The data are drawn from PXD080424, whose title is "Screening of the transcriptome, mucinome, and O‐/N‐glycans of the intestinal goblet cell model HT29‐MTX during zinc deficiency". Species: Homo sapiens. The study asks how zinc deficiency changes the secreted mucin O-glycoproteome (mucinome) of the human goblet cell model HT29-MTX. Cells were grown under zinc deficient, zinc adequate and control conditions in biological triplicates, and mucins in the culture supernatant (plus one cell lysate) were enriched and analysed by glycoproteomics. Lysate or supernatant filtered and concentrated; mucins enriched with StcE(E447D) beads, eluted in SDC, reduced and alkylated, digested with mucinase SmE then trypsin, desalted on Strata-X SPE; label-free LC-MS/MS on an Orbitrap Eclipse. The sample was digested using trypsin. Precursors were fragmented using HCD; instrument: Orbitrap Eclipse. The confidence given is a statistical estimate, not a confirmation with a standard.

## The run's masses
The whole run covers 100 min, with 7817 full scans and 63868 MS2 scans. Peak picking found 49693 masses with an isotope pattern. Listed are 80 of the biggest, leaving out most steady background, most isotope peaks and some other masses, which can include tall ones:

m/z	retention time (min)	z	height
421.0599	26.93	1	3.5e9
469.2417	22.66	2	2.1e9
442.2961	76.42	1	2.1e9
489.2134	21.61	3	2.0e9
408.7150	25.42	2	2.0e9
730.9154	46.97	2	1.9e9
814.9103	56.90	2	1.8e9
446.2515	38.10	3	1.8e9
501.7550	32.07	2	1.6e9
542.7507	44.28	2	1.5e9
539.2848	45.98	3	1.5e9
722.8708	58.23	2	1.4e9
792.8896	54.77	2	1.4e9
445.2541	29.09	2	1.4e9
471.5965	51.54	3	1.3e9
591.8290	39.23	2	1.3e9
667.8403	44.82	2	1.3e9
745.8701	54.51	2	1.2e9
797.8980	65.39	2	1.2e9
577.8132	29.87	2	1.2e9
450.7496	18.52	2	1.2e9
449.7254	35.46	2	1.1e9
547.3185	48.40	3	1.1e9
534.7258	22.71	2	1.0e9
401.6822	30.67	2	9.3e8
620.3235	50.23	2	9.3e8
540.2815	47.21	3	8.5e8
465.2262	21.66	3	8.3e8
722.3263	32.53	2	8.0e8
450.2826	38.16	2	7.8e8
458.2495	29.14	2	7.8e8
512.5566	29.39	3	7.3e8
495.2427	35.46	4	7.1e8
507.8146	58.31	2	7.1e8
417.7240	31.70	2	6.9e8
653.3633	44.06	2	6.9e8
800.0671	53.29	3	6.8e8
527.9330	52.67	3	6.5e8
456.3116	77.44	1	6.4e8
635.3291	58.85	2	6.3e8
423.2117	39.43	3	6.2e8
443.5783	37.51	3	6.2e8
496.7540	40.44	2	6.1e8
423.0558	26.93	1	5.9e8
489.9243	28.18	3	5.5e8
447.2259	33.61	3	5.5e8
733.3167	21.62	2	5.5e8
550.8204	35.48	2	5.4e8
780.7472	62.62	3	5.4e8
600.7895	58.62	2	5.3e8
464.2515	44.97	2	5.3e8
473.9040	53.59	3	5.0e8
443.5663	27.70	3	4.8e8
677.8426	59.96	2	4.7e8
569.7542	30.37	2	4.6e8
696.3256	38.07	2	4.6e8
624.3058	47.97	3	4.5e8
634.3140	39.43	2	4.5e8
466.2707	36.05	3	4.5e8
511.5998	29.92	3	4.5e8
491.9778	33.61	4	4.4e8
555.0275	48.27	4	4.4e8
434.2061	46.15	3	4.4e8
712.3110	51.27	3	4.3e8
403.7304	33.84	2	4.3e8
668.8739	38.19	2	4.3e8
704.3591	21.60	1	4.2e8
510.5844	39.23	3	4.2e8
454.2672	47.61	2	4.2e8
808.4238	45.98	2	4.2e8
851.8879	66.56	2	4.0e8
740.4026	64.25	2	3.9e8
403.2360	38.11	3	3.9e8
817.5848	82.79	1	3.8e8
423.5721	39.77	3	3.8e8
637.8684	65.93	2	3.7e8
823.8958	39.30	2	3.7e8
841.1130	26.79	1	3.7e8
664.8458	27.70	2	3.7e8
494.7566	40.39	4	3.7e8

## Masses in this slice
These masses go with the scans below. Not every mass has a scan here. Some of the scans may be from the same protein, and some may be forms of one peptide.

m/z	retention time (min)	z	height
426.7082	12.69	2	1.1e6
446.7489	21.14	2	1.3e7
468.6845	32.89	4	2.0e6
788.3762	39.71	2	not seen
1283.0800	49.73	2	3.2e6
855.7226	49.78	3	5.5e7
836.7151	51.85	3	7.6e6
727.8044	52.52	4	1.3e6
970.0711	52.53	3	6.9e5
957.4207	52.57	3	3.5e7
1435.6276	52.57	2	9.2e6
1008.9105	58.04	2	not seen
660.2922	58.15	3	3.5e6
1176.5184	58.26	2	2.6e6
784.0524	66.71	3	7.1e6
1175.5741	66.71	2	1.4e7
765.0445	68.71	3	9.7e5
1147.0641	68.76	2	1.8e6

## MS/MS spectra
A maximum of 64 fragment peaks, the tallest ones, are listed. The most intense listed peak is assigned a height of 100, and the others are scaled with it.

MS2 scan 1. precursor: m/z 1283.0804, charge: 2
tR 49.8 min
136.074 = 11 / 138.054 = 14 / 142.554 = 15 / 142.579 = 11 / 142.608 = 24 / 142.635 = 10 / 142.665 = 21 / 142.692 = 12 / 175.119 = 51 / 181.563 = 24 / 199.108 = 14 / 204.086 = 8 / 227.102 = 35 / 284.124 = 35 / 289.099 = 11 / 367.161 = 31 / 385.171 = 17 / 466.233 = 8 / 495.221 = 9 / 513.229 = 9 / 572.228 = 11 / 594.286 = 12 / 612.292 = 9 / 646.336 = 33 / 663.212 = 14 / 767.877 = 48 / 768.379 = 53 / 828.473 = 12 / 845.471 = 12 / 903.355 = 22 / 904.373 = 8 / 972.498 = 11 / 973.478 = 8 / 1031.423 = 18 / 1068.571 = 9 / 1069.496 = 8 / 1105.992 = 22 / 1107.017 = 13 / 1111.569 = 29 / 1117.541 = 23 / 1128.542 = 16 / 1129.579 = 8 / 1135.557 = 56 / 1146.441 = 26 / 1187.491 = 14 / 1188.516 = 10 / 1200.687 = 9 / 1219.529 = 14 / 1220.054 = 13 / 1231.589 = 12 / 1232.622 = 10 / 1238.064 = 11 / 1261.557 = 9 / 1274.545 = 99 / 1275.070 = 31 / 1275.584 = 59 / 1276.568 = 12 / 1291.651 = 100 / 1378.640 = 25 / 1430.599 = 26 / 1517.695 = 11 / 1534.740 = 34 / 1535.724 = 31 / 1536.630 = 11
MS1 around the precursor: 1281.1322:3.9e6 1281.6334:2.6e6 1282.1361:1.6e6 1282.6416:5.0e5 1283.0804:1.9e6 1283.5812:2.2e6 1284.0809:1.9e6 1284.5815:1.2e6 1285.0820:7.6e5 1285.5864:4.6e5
Candidate sequences:
* GAPEGTVC[+57.0215]GSDGADYPGEC[+57.0215]QLLRR [90%]
Fragment annotation: imm Y (136.07), y1 (175.12), int PEG (284.12), int PEGT (385.17), b6-H2O (495.22), b6 (513.23), b7-H2O (594.29), b7 (612.29), y13²⁺ (767.88), y13²⁺ isotope (768.38), y6 (845.47), b11 (1031.42), y20²⁺ (1105.99), y9-NH3 (1111.57), b23-NH3²⁺ (1187.49), p-NH3²⁺ (1274.55), y10 (1291.65), y13-NH3 (1517.70), y13 (1534.74)

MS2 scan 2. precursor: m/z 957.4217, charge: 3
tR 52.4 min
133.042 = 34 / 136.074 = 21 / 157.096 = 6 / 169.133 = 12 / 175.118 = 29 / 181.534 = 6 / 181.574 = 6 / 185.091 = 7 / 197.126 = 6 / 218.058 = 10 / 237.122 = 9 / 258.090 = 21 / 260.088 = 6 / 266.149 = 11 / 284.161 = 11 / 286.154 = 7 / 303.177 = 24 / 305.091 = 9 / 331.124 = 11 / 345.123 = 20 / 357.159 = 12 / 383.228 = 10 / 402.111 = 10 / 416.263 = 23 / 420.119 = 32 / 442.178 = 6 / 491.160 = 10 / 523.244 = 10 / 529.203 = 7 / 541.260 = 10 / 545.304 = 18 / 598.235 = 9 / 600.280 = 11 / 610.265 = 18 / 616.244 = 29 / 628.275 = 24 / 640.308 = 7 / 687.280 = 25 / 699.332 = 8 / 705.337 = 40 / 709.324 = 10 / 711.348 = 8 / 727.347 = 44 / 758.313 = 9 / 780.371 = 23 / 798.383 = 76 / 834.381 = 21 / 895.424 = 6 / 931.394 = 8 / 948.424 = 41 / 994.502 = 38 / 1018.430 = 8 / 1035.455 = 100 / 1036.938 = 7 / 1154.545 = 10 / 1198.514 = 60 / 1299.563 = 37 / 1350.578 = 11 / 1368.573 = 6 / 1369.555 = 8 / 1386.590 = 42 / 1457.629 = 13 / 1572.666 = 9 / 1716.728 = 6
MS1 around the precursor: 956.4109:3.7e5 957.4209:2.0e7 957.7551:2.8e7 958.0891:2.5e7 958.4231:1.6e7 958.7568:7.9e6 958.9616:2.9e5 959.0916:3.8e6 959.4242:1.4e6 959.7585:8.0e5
Candidate sequences:
* SPC[+57.0215]PSVVAPVC[+57.0215]GSDASTYSNEC[+57.0215]ELQR [99%]
Fragment annotation: imm C(cam) (133.04), imm Y (136.07), a2 (157.10), y1 (175.12), b2 (185.09), int C[+57.0215]G (218.06), int PC[+57.0215] (258.09), int GSD (260.09), int PSV-H2O (266.15), int PSV (284.16), y2-NH3 (286.15), y2 (303.18), int C[+57.0215]GS (305.09), int SNE (331.12), b3 (345.12), int PVC[+57.0215] (357.16), int PSVV (383.23), y3 (416.26), int C[+57.0215]GSD (420.12), b4 (442.18), int SNEC[+57.0215] (491.16), b5 (529.20), y4 (545.30), a6 (600.28), b6-H2O (610.27), int PVC[+57.0215]GSD (616.24), b6 (628.28), y5 (705.34), b7-H2O (709.32), b7 (727.35), b8-H2O (780.37), b8 (798.38), y6 (834.38), b9 (895.42), y7-NH3 (931.39), y7 (948.42), b10 (994.50), y8-NH3 (1018.43), y8 (1035.46), y18²⁺ (1036.94), b11 (1154.55), y9 (1198.51), y10 (1299.56), y11-H2O (1368.57), y11-NH3 (1369.56), y11 (1386.59), y12 (1457.63), y13 (1572.67), y15 (1716.73)

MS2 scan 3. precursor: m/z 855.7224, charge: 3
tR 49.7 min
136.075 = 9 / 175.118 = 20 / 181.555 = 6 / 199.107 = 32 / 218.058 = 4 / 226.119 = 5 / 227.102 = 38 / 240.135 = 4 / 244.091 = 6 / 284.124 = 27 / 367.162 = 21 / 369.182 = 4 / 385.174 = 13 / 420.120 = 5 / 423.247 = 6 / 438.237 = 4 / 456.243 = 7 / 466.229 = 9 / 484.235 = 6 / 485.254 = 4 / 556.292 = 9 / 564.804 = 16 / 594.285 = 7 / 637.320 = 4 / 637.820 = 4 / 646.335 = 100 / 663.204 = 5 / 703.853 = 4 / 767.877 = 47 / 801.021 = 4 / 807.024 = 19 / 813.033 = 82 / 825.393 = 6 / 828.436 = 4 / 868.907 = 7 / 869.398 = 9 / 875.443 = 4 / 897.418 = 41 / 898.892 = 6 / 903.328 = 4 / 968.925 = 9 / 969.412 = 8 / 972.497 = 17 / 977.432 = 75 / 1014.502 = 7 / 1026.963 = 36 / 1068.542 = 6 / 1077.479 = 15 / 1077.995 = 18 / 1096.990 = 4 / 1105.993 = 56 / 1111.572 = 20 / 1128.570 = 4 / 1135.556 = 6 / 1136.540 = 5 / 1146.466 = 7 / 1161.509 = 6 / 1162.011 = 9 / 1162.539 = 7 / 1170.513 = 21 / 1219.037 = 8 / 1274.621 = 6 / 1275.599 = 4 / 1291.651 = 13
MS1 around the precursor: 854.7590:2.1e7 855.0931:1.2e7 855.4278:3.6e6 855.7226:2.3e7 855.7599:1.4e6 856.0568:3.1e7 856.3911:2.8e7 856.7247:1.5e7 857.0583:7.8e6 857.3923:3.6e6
The same neutral mass as scan 1, at another charge and at about the same time. Shared peaks include scan 1's y1, y10, y13²⁺ and y20²⁺.
Candidate sequences:
* GAPEGTVC[+57.0215]GSDGADYPGEC[+57.0215]QLLRR [99%]
Fragment annotation: imm Y (136.08), y1 (175.12), int PE-CO (199.11), int C[+57.0215]G (218.06), b3 (226.12), int PE (227.10), int PEG (284.12), int PEGT (385.17), int C[+57.0215]GSD (420.12), y6²⁺ (423.25), y9-NH3²⁺ (556.29), y9²⁺ (564.80), b7-H2O (594.29), y10-H2O²⁺ (637.32), y10-NH3²⁺ (637.82), y10²⁺ (646.34), y11²⁺ (703.85), y13²⁺ (767.88), y22³⁺ (813.03), y14²⁺ (825.39), y6-NH3 (828.44), y15²⁺ (868.91), y16²⁺ (897.42), y17-NH3²⁺ (968.93), y17²⁺ (977.43), y8-NH3 (1014.50), y18²⁺ (1026.96), y19²⁺ (1077.48), y20-H2O²⁺ (1096.99), y20²⁺ (1105.99), y9-NH3 (1111.57), y21-H2O²⁺ (1161.51), y21-NH3²⁺ (1162.01), y21²⁺ (1170.51), y22²⁺ (1219.04), y10-NH3 (1274.62), y10 (1291.65)

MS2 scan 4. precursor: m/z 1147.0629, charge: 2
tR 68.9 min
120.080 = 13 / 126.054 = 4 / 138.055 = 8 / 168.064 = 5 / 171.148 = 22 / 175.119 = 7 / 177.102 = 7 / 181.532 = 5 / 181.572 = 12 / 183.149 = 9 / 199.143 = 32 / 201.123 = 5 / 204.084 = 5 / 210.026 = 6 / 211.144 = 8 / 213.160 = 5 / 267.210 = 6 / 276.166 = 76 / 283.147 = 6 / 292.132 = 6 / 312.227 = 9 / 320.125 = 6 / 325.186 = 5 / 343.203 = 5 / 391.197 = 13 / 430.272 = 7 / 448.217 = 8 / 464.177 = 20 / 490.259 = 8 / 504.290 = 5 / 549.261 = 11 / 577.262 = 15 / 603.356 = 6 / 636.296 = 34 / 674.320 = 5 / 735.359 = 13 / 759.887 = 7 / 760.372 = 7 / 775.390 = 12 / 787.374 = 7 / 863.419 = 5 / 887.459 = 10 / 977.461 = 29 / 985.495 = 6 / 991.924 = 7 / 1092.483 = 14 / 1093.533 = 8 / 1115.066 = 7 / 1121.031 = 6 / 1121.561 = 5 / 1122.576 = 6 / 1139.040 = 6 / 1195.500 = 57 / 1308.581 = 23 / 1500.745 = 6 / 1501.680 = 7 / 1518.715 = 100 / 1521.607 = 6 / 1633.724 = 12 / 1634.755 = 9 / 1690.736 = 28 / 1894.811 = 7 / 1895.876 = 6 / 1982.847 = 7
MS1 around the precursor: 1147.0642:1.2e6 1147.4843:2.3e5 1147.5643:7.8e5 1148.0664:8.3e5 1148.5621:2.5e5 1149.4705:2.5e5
Candidate sequences:
* VVISGFGDPLICDNQVSTGDTR [99%]
Fragment annotation: imm F (120.08), a2 (171.15), y1 (175.12), int PL-CO (183.15), b2 (199.14), int IS (201.12), int PL (211.14), int VI (213.16), y2 (276.17), b3 (312.23), int FGD (320.13), y3 (391.20), y4 (448.22), y5 (549.26), b6 (603.36), y6 (636.30), y7 (735.36), b8 (775.39), y8 (863.42), y9 (977.46), y10 (1092.48), y11 (1195.50), y12 (1308.58), y14-NH3 (1501.68), y14 (1518.72), y15 (1633.72)

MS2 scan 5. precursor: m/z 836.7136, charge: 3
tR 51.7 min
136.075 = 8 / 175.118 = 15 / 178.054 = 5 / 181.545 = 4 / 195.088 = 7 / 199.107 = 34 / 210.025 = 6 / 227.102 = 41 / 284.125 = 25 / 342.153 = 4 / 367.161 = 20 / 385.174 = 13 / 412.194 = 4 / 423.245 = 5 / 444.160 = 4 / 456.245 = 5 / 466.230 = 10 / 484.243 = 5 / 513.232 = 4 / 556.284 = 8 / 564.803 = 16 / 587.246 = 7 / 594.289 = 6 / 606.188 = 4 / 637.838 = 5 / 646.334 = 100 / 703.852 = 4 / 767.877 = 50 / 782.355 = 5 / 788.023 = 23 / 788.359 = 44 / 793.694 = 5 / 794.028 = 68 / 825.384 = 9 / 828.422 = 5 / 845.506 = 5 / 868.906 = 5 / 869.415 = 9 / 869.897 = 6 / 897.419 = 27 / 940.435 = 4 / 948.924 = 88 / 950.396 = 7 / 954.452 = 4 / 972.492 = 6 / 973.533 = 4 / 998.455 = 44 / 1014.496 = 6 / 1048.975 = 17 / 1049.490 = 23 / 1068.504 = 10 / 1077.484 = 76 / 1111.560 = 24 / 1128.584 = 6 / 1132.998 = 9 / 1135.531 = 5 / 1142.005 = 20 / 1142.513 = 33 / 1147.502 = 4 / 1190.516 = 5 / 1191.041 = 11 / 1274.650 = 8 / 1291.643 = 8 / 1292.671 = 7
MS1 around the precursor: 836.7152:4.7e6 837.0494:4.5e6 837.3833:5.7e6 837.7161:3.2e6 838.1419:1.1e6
Against scan 3, this peptide measures about 57.03 Da lighter. Recurring here: scan 3's y10, y10²⁺, y11²⁺, y13²⁺, y14²⁺, y15²⁺, y16²⁺ and y19²⁺.
Candidate sequences:
* APEGTVC[+57.0215]GSDGADYPGEC[+57.0215]QLLRR [90%]
Fragment annotation: imm Y (136.08), y1 (175.12), int PEG (284.13), int PEGT (385.17), y6²⁺ (423.25), int PEGTV (484.24), y9-NH3²⁺ (556.28), y9²⁺ (564.80), y10²⁺ (646.33), y11²⁺ (703.85), y13²⁺ (767.88), y14²⁺ (825.38), y15²⁺ (868.91), y15²⁺ isotope (869.42), y16²⁺ (897.42), y8-NH3 (1014.50), y19-H2O²⁺ (1068.50), y19²⁺ (1077.48), y9-NH3 (1111.56), y9 (1128.58), y10-NH3 (1274.65), y10 (1291.64)

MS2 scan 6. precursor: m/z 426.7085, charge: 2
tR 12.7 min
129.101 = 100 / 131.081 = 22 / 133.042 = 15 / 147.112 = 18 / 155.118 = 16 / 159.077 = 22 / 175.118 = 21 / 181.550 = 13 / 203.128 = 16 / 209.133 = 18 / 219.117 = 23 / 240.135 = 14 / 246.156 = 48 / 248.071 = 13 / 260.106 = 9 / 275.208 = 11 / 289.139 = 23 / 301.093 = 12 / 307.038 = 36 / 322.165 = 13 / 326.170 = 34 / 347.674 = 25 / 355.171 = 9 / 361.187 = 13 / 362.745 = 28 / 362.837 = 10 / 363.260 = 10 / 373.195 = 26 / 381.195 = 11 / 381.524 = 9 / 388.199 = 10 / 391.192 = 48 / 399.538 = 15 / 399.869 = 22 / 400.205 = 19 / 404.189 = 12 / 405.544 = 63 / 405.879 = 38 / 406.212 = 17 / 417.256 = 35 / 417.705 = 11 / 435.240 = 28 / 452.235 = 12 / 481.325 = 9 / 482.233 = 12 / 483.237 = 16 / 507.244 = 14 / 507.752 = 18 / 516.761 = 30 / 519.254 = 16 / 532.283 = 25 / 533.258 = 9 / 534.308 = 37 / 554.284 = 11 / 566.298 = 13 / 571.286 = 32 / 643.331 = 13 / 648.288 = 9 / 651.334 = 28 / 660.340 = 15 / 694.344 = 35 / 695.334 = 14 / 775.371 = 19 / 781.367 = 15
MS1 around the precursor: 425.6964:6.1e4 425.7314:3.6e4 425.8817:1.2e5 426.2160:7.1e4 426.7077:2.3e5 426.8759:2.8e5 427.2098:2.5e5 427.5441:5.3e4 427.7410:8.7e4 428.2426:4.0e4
Candidate sequences:
* ASC[+57.0215]VC[+57.0215]KK [99%]
Fragment annotation: y1-H2O (129.10), a2 (131.08), imm C(cam) (133.04), y1 (147.11), b2 (159.08), y2 (275.21), b3-H2O (301.09), y5²⁺ (347.67), int VC[+57.0215]K (388.20), y6²⁺ (391.19), p-H2O²⁺ (417.71), y3 (435.24), y4 (534.31), y5 (694.34), y6 (781.37)

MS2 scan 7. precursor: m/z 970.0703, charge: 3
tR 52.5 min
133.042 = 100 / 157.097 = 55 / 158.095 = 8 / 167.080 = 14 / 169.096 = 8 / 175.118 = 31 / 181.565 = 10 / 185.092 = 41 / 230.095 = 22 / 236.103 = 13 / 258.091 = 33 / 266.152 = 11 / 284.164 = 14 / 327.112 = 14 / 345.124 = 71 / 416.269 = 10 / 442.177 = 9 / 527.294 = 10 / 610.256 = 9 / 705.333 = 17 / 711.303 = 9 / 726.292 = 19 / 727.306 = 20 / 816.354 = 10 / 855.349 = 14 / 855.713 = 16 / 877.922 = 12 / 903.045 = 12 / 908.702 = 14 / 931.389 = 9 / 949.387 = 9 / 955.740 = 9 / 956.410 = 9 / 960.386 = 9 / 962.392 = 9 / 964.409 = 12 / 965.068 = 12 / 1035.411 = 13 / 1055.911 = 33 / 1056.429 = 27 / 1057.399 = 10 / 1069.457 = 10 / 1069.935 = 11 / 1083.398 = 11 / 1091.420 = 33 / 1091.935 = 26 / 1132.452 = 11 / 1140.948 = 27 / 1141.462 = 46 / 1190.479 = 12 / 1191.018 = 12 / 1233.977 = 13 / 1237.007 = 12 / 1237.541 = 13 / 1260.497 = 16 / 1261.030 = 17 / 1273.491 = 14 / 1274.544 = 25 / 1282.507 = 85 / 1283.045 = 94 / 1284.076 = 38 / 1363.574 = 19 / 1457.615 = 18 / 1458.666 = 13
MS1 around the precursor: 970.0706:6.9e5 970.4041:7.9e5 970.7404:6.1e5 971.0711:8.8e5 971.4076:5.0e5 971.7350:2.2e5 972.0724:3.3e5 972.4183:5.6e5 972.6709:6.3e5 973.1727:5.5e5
Candidate sequences:
* SPC[+57.0215]PSVVAPVC[+57.0215]GSDASTYSNEC[+57.0215]ELQR and a calcium ion in place of two protons (+37.947 Da), position not fixed by the fragments [40%]
* another sequence or form [60%]
Fragment annotation: imm C(cam) (133.04), a2 (157.10), y1-NH3 (158.10), b2-H2O (167.08), y1 (175.12), b2 (185.09), b3-H2O (327.11), b3 (345.12), y3 (416.27), b4 (442.18), y4-H2O (527.29), b6-H2O (610.26), y5 (705.33), y6-H2O (816.35), y24³⁺ (908.70), y7-NH3 (931.39), p-NH3³⁺ (964.41), y18²⁺ (1055.91), y19²⁺ (1091.42), y20-NH3²⁺ (1132.45), y20²⁺ (1140.95), y21²⁺ (1190.48), y12 (1457.62)

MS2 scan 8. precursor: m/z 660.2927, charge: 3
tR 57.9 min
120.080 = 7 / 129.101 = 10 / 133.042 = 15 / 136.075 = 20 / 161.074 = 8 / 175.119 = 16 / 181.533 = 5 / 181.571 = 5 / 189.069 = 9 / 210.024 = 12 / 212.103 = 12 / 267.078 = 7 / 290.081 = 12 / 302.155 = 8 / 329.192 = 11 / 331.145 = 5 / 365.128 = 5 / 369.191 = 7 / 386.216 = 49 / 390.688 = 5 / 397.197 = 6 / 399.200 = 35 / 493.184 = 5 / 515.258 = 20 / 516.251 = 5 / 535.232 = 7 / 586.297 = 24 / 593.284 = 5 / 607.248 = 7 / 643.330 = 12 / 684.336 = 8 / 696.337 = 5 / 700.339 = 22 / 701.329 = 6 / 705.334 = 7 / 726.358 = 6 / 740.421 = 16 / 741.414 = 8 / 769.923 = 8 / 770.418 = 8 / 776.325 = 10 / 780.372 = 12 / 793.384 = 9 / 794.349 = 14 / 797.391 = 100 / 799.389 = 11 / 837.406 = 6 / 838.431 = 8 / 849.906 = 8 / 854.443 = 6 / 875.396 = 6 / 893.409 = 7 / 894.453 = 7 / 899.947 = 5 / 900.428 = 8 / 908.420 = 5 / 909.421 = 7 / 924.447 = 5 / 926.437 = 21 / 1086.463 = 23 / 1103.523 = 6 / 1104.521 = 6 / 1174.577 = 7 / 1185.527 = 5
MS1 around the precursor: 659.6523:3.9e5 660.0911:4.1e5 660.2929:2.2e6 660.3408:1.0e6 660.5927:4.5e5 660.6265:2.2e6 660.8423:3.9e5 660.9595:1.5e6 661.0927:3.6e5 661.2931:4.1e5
Candidate sequences:
* GMLC[+57.0215]GFGAVC[+57.0215]EPNAEGPGR [99%]
Fragment annotation: imm F (120.08), imm C(cam) (133.04), a2 (161.07), y1 (175.12), b2 (189.07), int PN (212.10), int C[+57.0215]E (290.08), b3 (302.16), y3 (329.19), int LC[+57.0215]G (331.15), int C[+57.0215]GF (365.13), y4-NH3 (369.19), y4 (386.22), y8-NH3²⁺ (390.69), y8²⁺ (399.20), y5 (515.26), y10-NH3²⁺ (535.23), y6 (586.30), y7 (700.34), b8-H2O (776.33), y8-NH3 (780.37), y8 (797.39), b9-H2O (875.40), b9 (893.41), y9-H2O (908.42), y9-NH3 (909.42), y9 (926.44), y10 (1086.46), y11 (1185.53)

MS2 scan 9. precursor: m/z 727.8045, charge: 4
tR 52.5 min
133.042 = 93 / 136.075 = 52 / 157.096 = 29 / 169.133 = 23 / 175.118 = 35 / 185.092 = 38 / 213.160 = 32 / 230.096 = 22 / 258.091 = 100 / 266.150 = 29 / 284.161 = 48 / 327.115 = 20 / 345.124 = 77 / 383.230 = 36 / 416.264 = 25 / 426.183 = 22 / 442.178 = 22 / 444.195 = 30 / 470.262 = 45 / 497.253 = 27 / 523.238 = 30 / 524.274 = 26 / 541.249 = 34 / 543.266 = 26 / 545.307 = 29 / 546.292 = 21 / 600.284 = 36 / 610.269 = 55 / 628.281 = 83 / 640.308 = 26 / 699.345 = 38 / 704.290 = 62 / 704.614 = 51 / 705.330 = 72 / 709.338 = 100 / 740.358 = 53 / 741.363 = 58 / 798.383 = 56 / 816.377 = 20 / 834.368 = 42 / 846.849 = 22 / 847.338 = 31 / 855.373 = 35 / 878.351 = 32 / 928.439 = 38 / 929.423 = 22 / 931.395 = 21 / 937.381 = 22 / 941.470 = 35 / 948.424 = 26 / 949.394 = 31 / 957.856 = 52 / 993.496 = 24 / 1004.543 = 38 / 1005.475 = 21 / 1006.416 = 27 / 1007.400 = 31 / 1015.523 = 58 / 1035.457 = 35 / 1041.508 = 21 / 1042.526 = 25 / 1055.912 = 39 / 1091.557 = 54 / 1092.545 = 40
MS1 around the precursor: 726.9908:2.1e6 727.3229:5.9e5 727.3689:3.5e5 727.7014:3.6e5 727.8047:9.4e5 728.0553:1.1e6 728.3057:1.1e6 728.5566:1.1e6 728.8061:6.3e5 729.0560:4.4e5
Compared with scan 2, the neutral mass is about 37.95 Da heavier. The peaks in common include scan 2's b6, b8, y1, y3, y4, y5, y7 and y8. Moved by the same mass, divided by the ion's charge: that scan's y18²⁺ to 1055.91.
Candidate sequences:
* SPC[+57.0215]PSVVAPVC[+57.0215]GSDASTYSNEC[+57.0215]ELQR plus a calcium ion in place of two protons (+37.947 Da), site not determined [90%]
Fragment annotation: imm C(cam) (133.04), imm Y (136.08), a2 (157.10), y1 (175.12), b2 (185.09), int PSV-H2O (266.15), int PSV (284.16), b3-H2O (327.12), b3 (345.12), int PSVV (383.23), y3 (416.26), b4 (442.18), int C[+57.0215]PSV (444.20), int PC[+57.0215]PSV (541.25), y4 (545.31), a6 (600.28), b6-H2O (610.27), b6 (628.28), y5 (705.33), b7-H2O (709.34), b8 (798.38), y6-H2O (816.38), y7-NH3 (931.40), y7 (948.42), y16²⁺ (957.86), y17²⁺ (1007.40), y8 (1035.46), y18²⁺ (1055.91)

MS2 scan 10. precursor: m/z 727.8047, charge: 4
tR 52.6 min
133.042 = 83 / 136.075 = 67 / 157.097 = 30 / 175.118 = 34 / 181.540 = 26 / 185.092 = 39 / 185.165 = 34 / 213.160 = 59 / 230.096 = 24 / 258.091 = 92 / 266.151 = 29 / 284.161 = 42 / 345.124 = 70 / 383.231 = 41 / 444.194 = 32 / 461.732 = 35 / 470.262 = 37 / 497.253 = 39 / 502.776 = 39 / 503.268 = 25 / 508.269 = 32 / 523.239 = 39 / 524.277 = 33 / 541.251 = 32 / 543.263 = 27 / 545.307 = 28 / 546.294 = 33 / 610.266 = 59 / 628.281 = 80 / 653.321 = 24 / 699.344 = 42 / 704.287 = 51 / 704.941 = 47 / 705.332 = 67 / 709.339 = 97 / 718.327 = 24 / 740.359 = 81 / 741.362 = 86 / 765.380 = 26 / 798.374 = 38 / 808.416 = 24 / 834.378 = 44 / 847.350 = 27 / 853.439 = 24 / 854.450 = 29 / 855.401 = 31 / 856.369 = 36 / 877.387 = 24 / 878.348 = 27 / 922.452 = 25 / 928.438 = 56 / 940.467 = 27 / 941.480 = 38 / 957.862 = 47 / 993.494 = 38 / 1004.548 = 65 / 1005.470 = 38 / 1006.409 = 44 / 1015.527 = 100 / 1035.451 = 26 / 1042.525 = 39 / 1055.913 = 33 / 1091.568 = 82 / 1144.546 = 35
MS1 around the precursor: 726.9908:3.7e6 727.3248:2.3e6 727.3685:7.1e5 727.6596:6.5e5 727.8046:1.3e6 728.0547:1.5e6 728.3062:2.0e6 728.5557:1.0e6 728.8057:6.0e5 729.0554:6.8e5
Candidate sequences:
* SPC[+57.0215]PSVVAPVC[+57.0215]GSDASTYSNEC[+57.0215]ELQR with a calcium ion in place of two protons (+37.947 Da); the site is not settled [40%]
* another sequence or form [60%]
Fragment annotation: imm C(cam) (133.04), imm Y (136.08), a2 (157.10), y1 (175.12), b2 (185.09), int PSV-H2O (266.15), int PSV (284.16), b3 (345.12), int PSVV (383.23), int C[+57.0215]PSV (444.19), y4 (545.31), b6-H2O (610.27), b6 (628.28), y5 (705.33), b7-H2O (709.34), b8 (798.37), y6 (834.38), y16²⁺ (957.86), y8 (1035.45), y18²⁺ (1055.91)

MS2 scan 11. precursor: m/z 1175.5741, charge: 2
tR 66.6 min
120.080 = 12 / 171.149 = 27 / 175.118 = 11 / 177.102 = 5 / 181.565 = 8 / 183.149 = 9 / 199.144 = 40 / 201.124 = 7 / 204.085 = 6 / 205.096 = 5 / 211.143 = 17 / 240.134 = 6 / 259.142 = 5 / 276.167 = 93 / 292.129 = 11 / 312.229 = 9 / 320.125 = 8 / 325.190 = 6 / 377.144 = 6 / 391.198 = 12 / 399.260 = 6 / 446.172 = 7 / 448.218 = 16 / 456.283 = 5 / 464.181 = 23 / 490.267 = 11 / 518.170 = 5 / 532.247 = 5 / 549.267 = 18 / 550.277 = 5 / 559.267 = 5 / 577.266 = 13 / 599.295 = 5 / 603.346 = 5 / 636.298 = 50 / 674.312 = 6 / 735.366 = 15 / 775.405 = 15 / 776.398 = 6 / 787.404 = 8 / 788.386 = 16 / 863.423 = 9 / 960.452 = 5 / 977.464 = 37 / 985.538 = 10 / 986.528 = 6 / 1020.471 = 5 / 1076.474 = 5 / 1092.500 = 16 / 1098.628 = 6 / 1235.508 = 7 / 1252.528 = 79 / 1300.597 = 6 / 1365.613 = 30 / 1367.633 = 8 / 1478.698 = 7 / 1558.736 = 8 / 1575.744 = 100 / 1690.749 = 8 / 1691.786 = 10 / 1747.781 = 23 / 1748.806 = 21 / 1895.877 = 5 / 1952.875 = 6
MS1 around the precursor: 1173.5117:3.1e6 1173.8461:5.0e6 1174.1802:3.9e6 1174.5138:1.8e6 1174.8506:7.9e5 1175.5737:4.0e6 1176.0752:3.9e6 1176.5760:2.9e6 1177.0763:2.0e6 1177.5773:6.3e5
Compared with scan 4, this peptide measures about 57.02 Da heavier. Shared peaks include scan 4's y3, y4, y5, y6, y7, y8, y9 and y10. Moved by the same mass: scan 4's y11 to 1252.53, y12 to 1365.61, y14 to 1575.74, y15 to 1690.75.
Candidate sequences:
* VVISGFGDPLIC[+57.0215]DNQVSTGDTR [99%]
Fragment annotation: imm F (120.08), a2 (171.15), y1 (175.12), int GF-CO (177.10), int PL-CO (183.15), b2 (199.14), int IS (201.12), int GF (205.10), int PL (211.14), y2-NH3 (259.14), y2 (276.17), int SGF (292.13), b3 (312.23), int FGD (320.13), int GFGD (377.14), y3 (391.20), b4 (399.26), y4 (448.22), b5 (456.28), int C[+57.0215]DNQ (518.17), y5 (549.27), b6 (603.35), y6 (636.30), y12-H2O²⁺ (674.31), y7 (735.37), b8 (775.41), y14²⁺ (788.39), y8 (863.42), y9-NH3 (960.45), y9 (977.46), b10 (985.54), y10 (1092.50), b11 (1098.63), y11-NH3 (1235.51), y11 (1252.53), y12 (1365.61), y13 (1478.70), y14-NH3 (1558.74), y14 (1575.74), y15 (1690.75), y16 (1747.78)

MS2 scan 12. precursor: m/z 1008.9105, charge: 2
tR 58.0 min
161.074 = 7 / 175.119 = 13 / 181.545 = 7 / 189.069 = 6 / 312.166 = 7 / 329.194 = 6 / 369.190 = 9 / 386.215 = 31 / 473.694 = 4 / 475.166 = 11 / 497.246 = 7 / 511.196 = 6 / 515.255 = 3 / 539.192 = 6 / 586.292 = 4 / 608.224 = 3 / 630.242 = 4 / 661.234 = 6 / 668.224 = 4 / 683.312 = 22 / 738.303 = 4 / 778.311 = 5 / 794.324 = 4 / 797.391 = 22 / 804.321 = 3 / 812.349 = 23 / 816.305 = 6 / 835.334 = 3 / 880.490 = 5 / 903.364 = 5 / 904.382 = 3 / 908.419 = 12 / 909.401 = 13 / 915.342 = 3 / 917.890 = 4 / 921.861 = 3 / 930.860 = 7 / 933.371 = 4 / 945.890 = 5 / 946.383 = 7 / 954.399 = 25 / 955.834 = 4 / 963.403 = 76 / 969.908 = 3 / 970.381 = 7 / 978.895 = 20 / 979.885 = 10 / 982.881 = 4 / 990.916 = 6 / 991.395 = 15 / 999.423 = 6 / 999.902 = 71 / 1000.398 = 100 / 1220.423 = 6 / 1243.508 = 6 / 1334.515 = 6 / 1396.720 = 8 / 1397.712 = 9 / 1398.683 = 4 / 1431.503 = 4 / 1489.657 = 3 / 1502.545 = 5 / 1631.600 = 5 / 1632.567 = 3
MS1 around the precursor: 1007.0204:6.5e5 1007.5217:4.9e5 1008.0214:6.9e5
Against scan 8, this peptide measures about 37.95 Da heavier. Shared peaks include scan 8's b2, y1, y3, y4, y5, y6 and y8.
Candidate sequences:
* GMLC[+57.0215]GFGAVC[+57.0215]EPNAEGPGR and a calcium ion in place of two protons (+37.947 Da), position not fixed by the fragments [90%]
Fragment annotation: a2 (161.07), y1 (175.12), b2 (189.07), y3-NH3 (312.17), y3 (329.19), y4-NH3 (369.19), y4 (386.22), y9-H2O²⁺ (473.69), y5-H2O (497.25), y5 (515.26), y6 (586.29), y7-NH3 (683.31), y15²⁺ (778.31), b8 (794.32), y8 (797.39), y9-H2O (946.38), p-H2O²⁺ (999.90), p-NH3²⁺ (1000.40), b11 (1220.42), y13-NH3 (1334.52), b13 (1431.50), b14 (1502.55), b15 (1631.60)

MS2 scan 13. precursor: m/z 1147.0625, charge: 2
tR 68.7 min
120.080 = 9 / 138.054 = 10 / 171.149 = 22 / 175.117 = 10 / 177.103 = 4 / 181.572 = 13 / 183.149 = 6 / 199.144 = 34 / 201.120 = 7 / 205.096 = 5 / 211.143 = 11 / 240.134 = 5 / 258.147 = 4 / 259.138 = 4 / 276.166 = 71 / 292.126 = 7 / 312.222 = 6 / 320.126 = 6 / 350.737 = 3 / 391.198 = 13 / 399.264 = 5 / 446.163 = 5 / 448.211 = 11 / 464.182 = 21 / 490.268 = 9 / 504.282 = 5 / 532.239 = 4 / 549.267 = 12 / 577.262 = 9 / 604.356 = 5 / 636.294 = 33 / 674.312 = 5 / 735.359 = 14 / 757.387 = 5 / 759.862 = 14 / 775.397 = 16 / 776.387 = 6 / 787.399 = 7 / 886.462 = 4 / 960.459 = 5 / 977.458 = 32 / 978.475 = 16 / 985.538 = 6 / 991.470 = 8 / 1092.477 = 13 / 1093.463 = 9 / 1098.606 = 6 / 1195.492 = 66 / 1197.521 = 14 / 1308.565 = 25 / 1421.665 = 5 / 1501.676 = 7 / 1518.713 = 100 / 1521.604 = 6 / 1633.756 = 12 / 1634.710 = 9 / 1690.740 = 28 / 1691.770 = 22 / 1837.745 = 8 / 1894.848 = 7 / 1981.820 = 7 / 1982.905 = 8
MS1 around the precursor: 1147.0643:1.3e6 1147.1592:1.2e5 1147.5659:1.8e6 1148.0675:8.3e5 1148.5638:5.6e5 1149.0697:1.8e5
Same precursor as scan 4 and at about the same time. The peaks in common include scan 4's y6, y7, y9, y10, y11, y12, y14 and y15.
Candidate sequences:
* VVISGFGDPLICDNQVSTGDTR [99%]
Fragment annotation: imm F (120.08), a2 (171.15), y1 (175.12), int GF-CO (177.10), int PL-CO (183.15), b2 (199.14), int IS (201.12), int GF (205.10), int PL (211.14), y2-NH3 (259.14), y2 (276.17), int SGF (292.13), b3 (312.22), y3 (391.20), b4 (399.26), y4 (448.21), y5-NH3 (532.24), y5 (549.27), y6 (636.29), y7 (735.36), b8-H2O (757.39), y14²⁺ (759.86), b8 (775.40), y9 (977.46), b10 (985.54), y10 (1092.48), b11 (1098.61), y11 (1195.49), y12 (1308.57), y13 (1421.67), y14-NH3 (1501.68), y14 (1518.71), y15 (1633.76), y16 (1690.74), y18 (1894.85)

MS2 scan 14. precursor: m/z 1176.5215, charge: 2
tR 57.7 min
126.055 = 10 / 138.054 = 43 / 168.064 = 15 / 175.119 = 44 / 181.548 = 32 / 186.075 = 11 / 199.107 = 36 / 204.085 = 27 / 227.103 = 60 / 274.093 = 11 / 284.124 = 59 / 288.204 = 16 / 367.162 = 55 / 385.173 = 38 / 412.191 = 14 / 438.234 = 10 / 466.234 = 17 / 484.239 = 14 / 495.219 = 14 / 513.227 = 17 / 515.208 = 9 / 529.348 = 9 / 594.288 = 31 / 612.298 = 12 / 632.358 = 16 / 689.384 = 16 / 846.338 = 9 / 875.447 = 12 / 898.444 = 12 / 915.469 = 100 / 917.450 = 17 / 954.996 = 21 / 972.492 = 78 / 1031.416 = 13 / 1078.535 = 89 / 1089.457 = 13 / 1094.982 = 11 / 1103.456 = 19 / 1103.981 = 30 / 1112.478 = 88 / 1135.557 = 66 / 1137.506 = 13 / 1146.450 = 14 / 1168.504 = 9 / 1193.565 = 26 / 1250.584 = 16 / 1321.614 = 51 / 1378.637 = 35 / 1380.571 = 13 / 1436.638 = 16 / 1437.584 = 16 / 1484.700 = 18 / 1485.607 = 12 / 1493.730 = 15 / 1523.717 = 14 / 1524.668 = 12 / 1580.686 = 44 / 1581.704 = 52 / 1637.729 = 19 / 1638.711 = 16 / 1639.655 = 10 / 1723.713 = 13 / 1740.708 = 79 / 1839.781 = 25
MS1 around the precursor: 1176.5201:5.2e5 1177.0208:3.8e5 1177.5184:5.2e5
Compared with scan 5, the neutral mass is about 156.09 Da lighter. Shared peaks include that scan's y1. Moved by the same mass: scan 5's y9 to 972.49 (y8 here), y10 to 1135.56 (y9 here).
Candidate sequences:
* APEGTVC[+57.0215]GSDGADYPGEC[+57.0215]QLLR [99%]
Fragment annotation: y1 (175.12), int PEG (284.12), y2 (288.20), int PEGT (385.17), int PEGTV (484.24), y4 (529.35), y5 (689.38), y7 (875.45), y8 (972.49), b11 (1031.42), y9 (1135.56), y10 (1250.58), y11 (1321.61), y12 (1378.64), y14 (1580.69), y15 (1637.73)

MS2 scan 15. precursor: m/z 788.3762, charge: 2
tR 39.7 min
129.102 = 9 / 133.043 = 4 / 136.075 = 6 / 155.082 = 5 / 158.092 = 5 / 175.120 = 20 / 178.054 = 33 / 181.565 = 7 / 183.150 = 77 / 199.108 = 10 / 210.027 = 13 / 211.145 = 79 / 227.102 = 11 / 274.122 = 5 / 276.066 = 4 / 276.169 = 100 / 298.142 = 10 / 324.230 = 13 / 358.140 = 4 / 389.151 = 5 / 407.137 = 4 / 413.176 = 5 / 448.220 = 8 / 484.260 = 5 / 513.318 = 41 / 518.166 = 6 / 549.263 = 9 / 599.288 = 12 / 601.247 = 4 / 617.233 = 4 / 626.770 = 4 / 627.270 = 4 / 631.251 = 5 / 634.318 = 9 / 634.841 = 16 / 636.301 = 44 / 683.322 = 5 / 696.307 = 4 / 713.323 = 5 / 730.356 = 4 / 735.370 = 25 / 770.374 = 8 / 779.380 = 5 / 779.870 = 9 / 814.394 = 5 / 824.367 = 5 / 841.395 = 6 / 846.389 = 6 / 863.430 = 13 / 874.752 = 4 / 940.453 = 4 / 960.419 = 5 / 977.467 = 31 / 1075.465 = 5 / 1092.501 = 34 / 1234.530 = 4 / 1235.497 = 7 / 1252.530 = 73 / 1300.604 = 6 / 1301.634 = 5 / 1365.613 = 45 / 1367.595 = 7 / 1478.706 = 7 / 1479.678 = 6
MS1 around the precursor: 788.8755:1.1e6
Compared with scan 13, this peptide measures about 717.37 Da lighter. The peaks in common include that scan's y1, y2, y4, y5, y6, y7, y9 and y10.
Candidate sequences:
* PLIC[+57.0215]DNQVSTGDTR [99%]
Fragment annotation: imm C(cam) (133.04), y1-NH3 (158.09), y1 (175.12), a2 (183.15), b2 (211.15), int IC[+57.0215] (274.12), int C[+57.0215]D (276.07), y2 (276.17), b3 (324.23), int DNQ (358.14), int IC[+57.0215]D (389.15), y4 (448.22), b4 (484.26), int C[+57.0215]DNQ (518.17), y5 (549.26), b5 (599.29), y11²⁺ (626.77), y11²⁺ isotope (627.27), y6 (636.30), y12²⁺ (683.32), b6-NH3 (696.31), b6 (713.32), y7 (735.37), p-H2O²⁺ (779.38), p-NH3²⁺ (779.87), b7-NH3 (824.37), b7 (841.40), y8-NH3 (846.39), y8 (863.43), b8 (940.45), y9 (977.47), y10-NH3 (1075.47), y10 (1092.50), y11-H2O (1234.53), y11-NH3 (1235.50), y11 (1252.53), b12 (1300.60), y12 (1365.61), y13 (1478.71)

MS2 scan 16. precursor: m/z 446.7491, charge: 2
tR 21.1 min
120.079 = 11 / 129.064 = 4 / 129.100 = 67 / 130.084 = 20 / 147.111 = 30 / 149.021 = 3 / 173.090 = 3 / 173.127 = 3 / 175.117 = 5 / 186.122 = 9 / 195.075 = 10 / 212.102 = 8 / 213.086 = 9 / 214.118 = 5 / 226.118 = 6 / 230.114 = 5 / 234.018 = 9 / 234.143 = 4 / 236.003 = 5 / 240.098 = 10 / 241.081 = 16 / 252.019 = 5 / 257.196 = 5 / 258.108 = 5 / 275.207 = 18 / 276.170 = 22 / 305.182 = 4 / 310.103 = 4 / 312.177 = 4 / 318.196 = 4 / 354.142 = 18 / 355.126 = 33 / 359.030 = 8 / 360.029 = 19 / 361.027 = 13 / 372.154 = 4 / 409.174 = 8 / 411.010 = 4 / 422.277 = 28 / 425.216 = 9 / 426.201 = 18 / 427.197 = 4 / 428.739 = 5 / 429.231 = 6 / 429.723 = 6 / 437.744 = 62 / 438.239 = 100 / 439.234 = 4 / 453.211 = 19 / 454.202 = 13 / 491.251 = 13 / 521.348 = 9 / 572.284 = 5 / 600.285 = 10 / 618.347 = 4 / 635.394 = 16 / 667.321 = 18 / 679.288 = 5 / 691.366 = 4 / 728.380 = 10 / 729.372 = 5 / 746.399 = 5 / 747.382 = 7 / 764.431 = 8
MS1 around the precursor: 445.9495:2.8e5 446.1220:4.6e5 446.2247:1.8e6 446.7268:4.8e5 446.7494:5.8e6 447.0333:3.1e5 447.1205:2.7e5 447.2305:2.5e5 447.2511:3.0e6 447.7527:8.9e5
Candidate sequences:
* QENVFKK [99%]
Fragment annotation: imm F (120.08), y1-NH3 (130.08), y1 (147.11), int NV-CO (186.12), int NV (214.12), a2 (230.11), b2-H2O (240.10), b2-NH3 (241.08), y2-H2O (257.20), b2 (258.11), y2 (275.21), int FK (276.17), y5²⁺ (318.20), b3-H2O (354.14), b3-NH3 (355.13), b3 (372.15), y3 (422.28), p-H2O²⁺ (437.74), p-NH3²⁺ (438.24), b4-H2O (453.21), b4-NH3 (454.20), y4 (521.35), b5-H2O (600.29), y5 (635.39), b6-H2O (728.38), y6 (764.43)

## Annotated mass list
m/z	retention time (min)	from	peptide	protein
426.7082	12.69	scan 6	ASC[+57.0215]VC[+57.0215]KK	AGRN
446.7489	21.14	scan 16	QENVFKK	AGRN
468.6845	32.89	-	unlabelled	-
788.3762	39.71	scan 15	PLIC[+57.0215]DNQVSTGDTR	AGRN
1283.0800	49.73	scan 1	GAPEGTVC[+57.0215]GSDGADYPGEC[+57.0215]QLLRR	AGRN
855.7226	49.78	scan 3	GAPEGTVC[+57.0215]GSDGADYPGEC[+57.0215]QLLRR	AGRN
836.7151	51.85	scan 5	APEGTVC[+57.0215]GSDGADYPGEC[+57.0215]QLLRR	AGRN
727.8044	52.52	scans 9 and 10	SPC[+57.0215]PSVVAPVC[+57.0215]GSDASTYSNEC[+57.0215]ELQR with a calcium ion in place of two protons (+37.947 Da); the site is not settled	AGRN
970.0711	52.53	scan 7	SPC[+57.0215]PSVVAPVC[+57.0215]GSDASTYSNEC[+57.0215]ELQR with a calcium ion in place of two protons (+37.947 Da); the site is not settled (only a guess)	AGRN, if the peptide is right
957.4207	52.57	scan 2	SPC[+57.0215]PSVVAPVC[+57.0215]GSDASTYSNEC[+57.0215]ELQR	AGRN
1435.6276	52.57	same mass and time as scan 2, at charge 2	SPC[+57.0215]PSVVAPVC[+57.0215]GSDASTYSNEC[+57.0215]ELQR	AGRN
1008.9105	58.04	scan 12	GMLC[+57.0215]GFGAVC[+57.0215]EPNAEGPGR with a calcium ion in place of two protons (+37.947 Da); the site is not settled	AGRN
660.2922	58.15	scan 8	GMLC[+57.0215]GFGAVC[+57.0215]EPNAEGPGR	AGRN
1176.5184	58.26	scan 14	APEGTVC[+57.0215]GSDGADYPGEC[+57.0215]QLLR	AGRN
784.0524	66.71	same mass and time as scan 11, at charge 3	VVISGFGDPLIC[+57.0215]DNQVSTGDTR	AGRN
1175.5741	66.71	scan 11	VVISGFGDPLIC[+57.0215]DNQVSTGDTR	AGRN
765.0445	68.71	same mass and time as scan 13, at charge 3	VVISGFGDPLICDNQVSTGDTR	AGRN
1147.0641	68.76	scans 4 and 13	VVISGFGDPLICDNQVSTGDTR	AGRN

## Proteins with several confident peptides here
- Scans 1, 2, 3, 4, 5, 6, 8, 9, 11, 12, 13, 14, 15 and 16: 9 peptides of Agrin (AGRN, O00468). These scans cover residues 92-113, 174-225, 278-301 and 306-312 of its 2068 residues. Scans 7 and 10 may belong here too.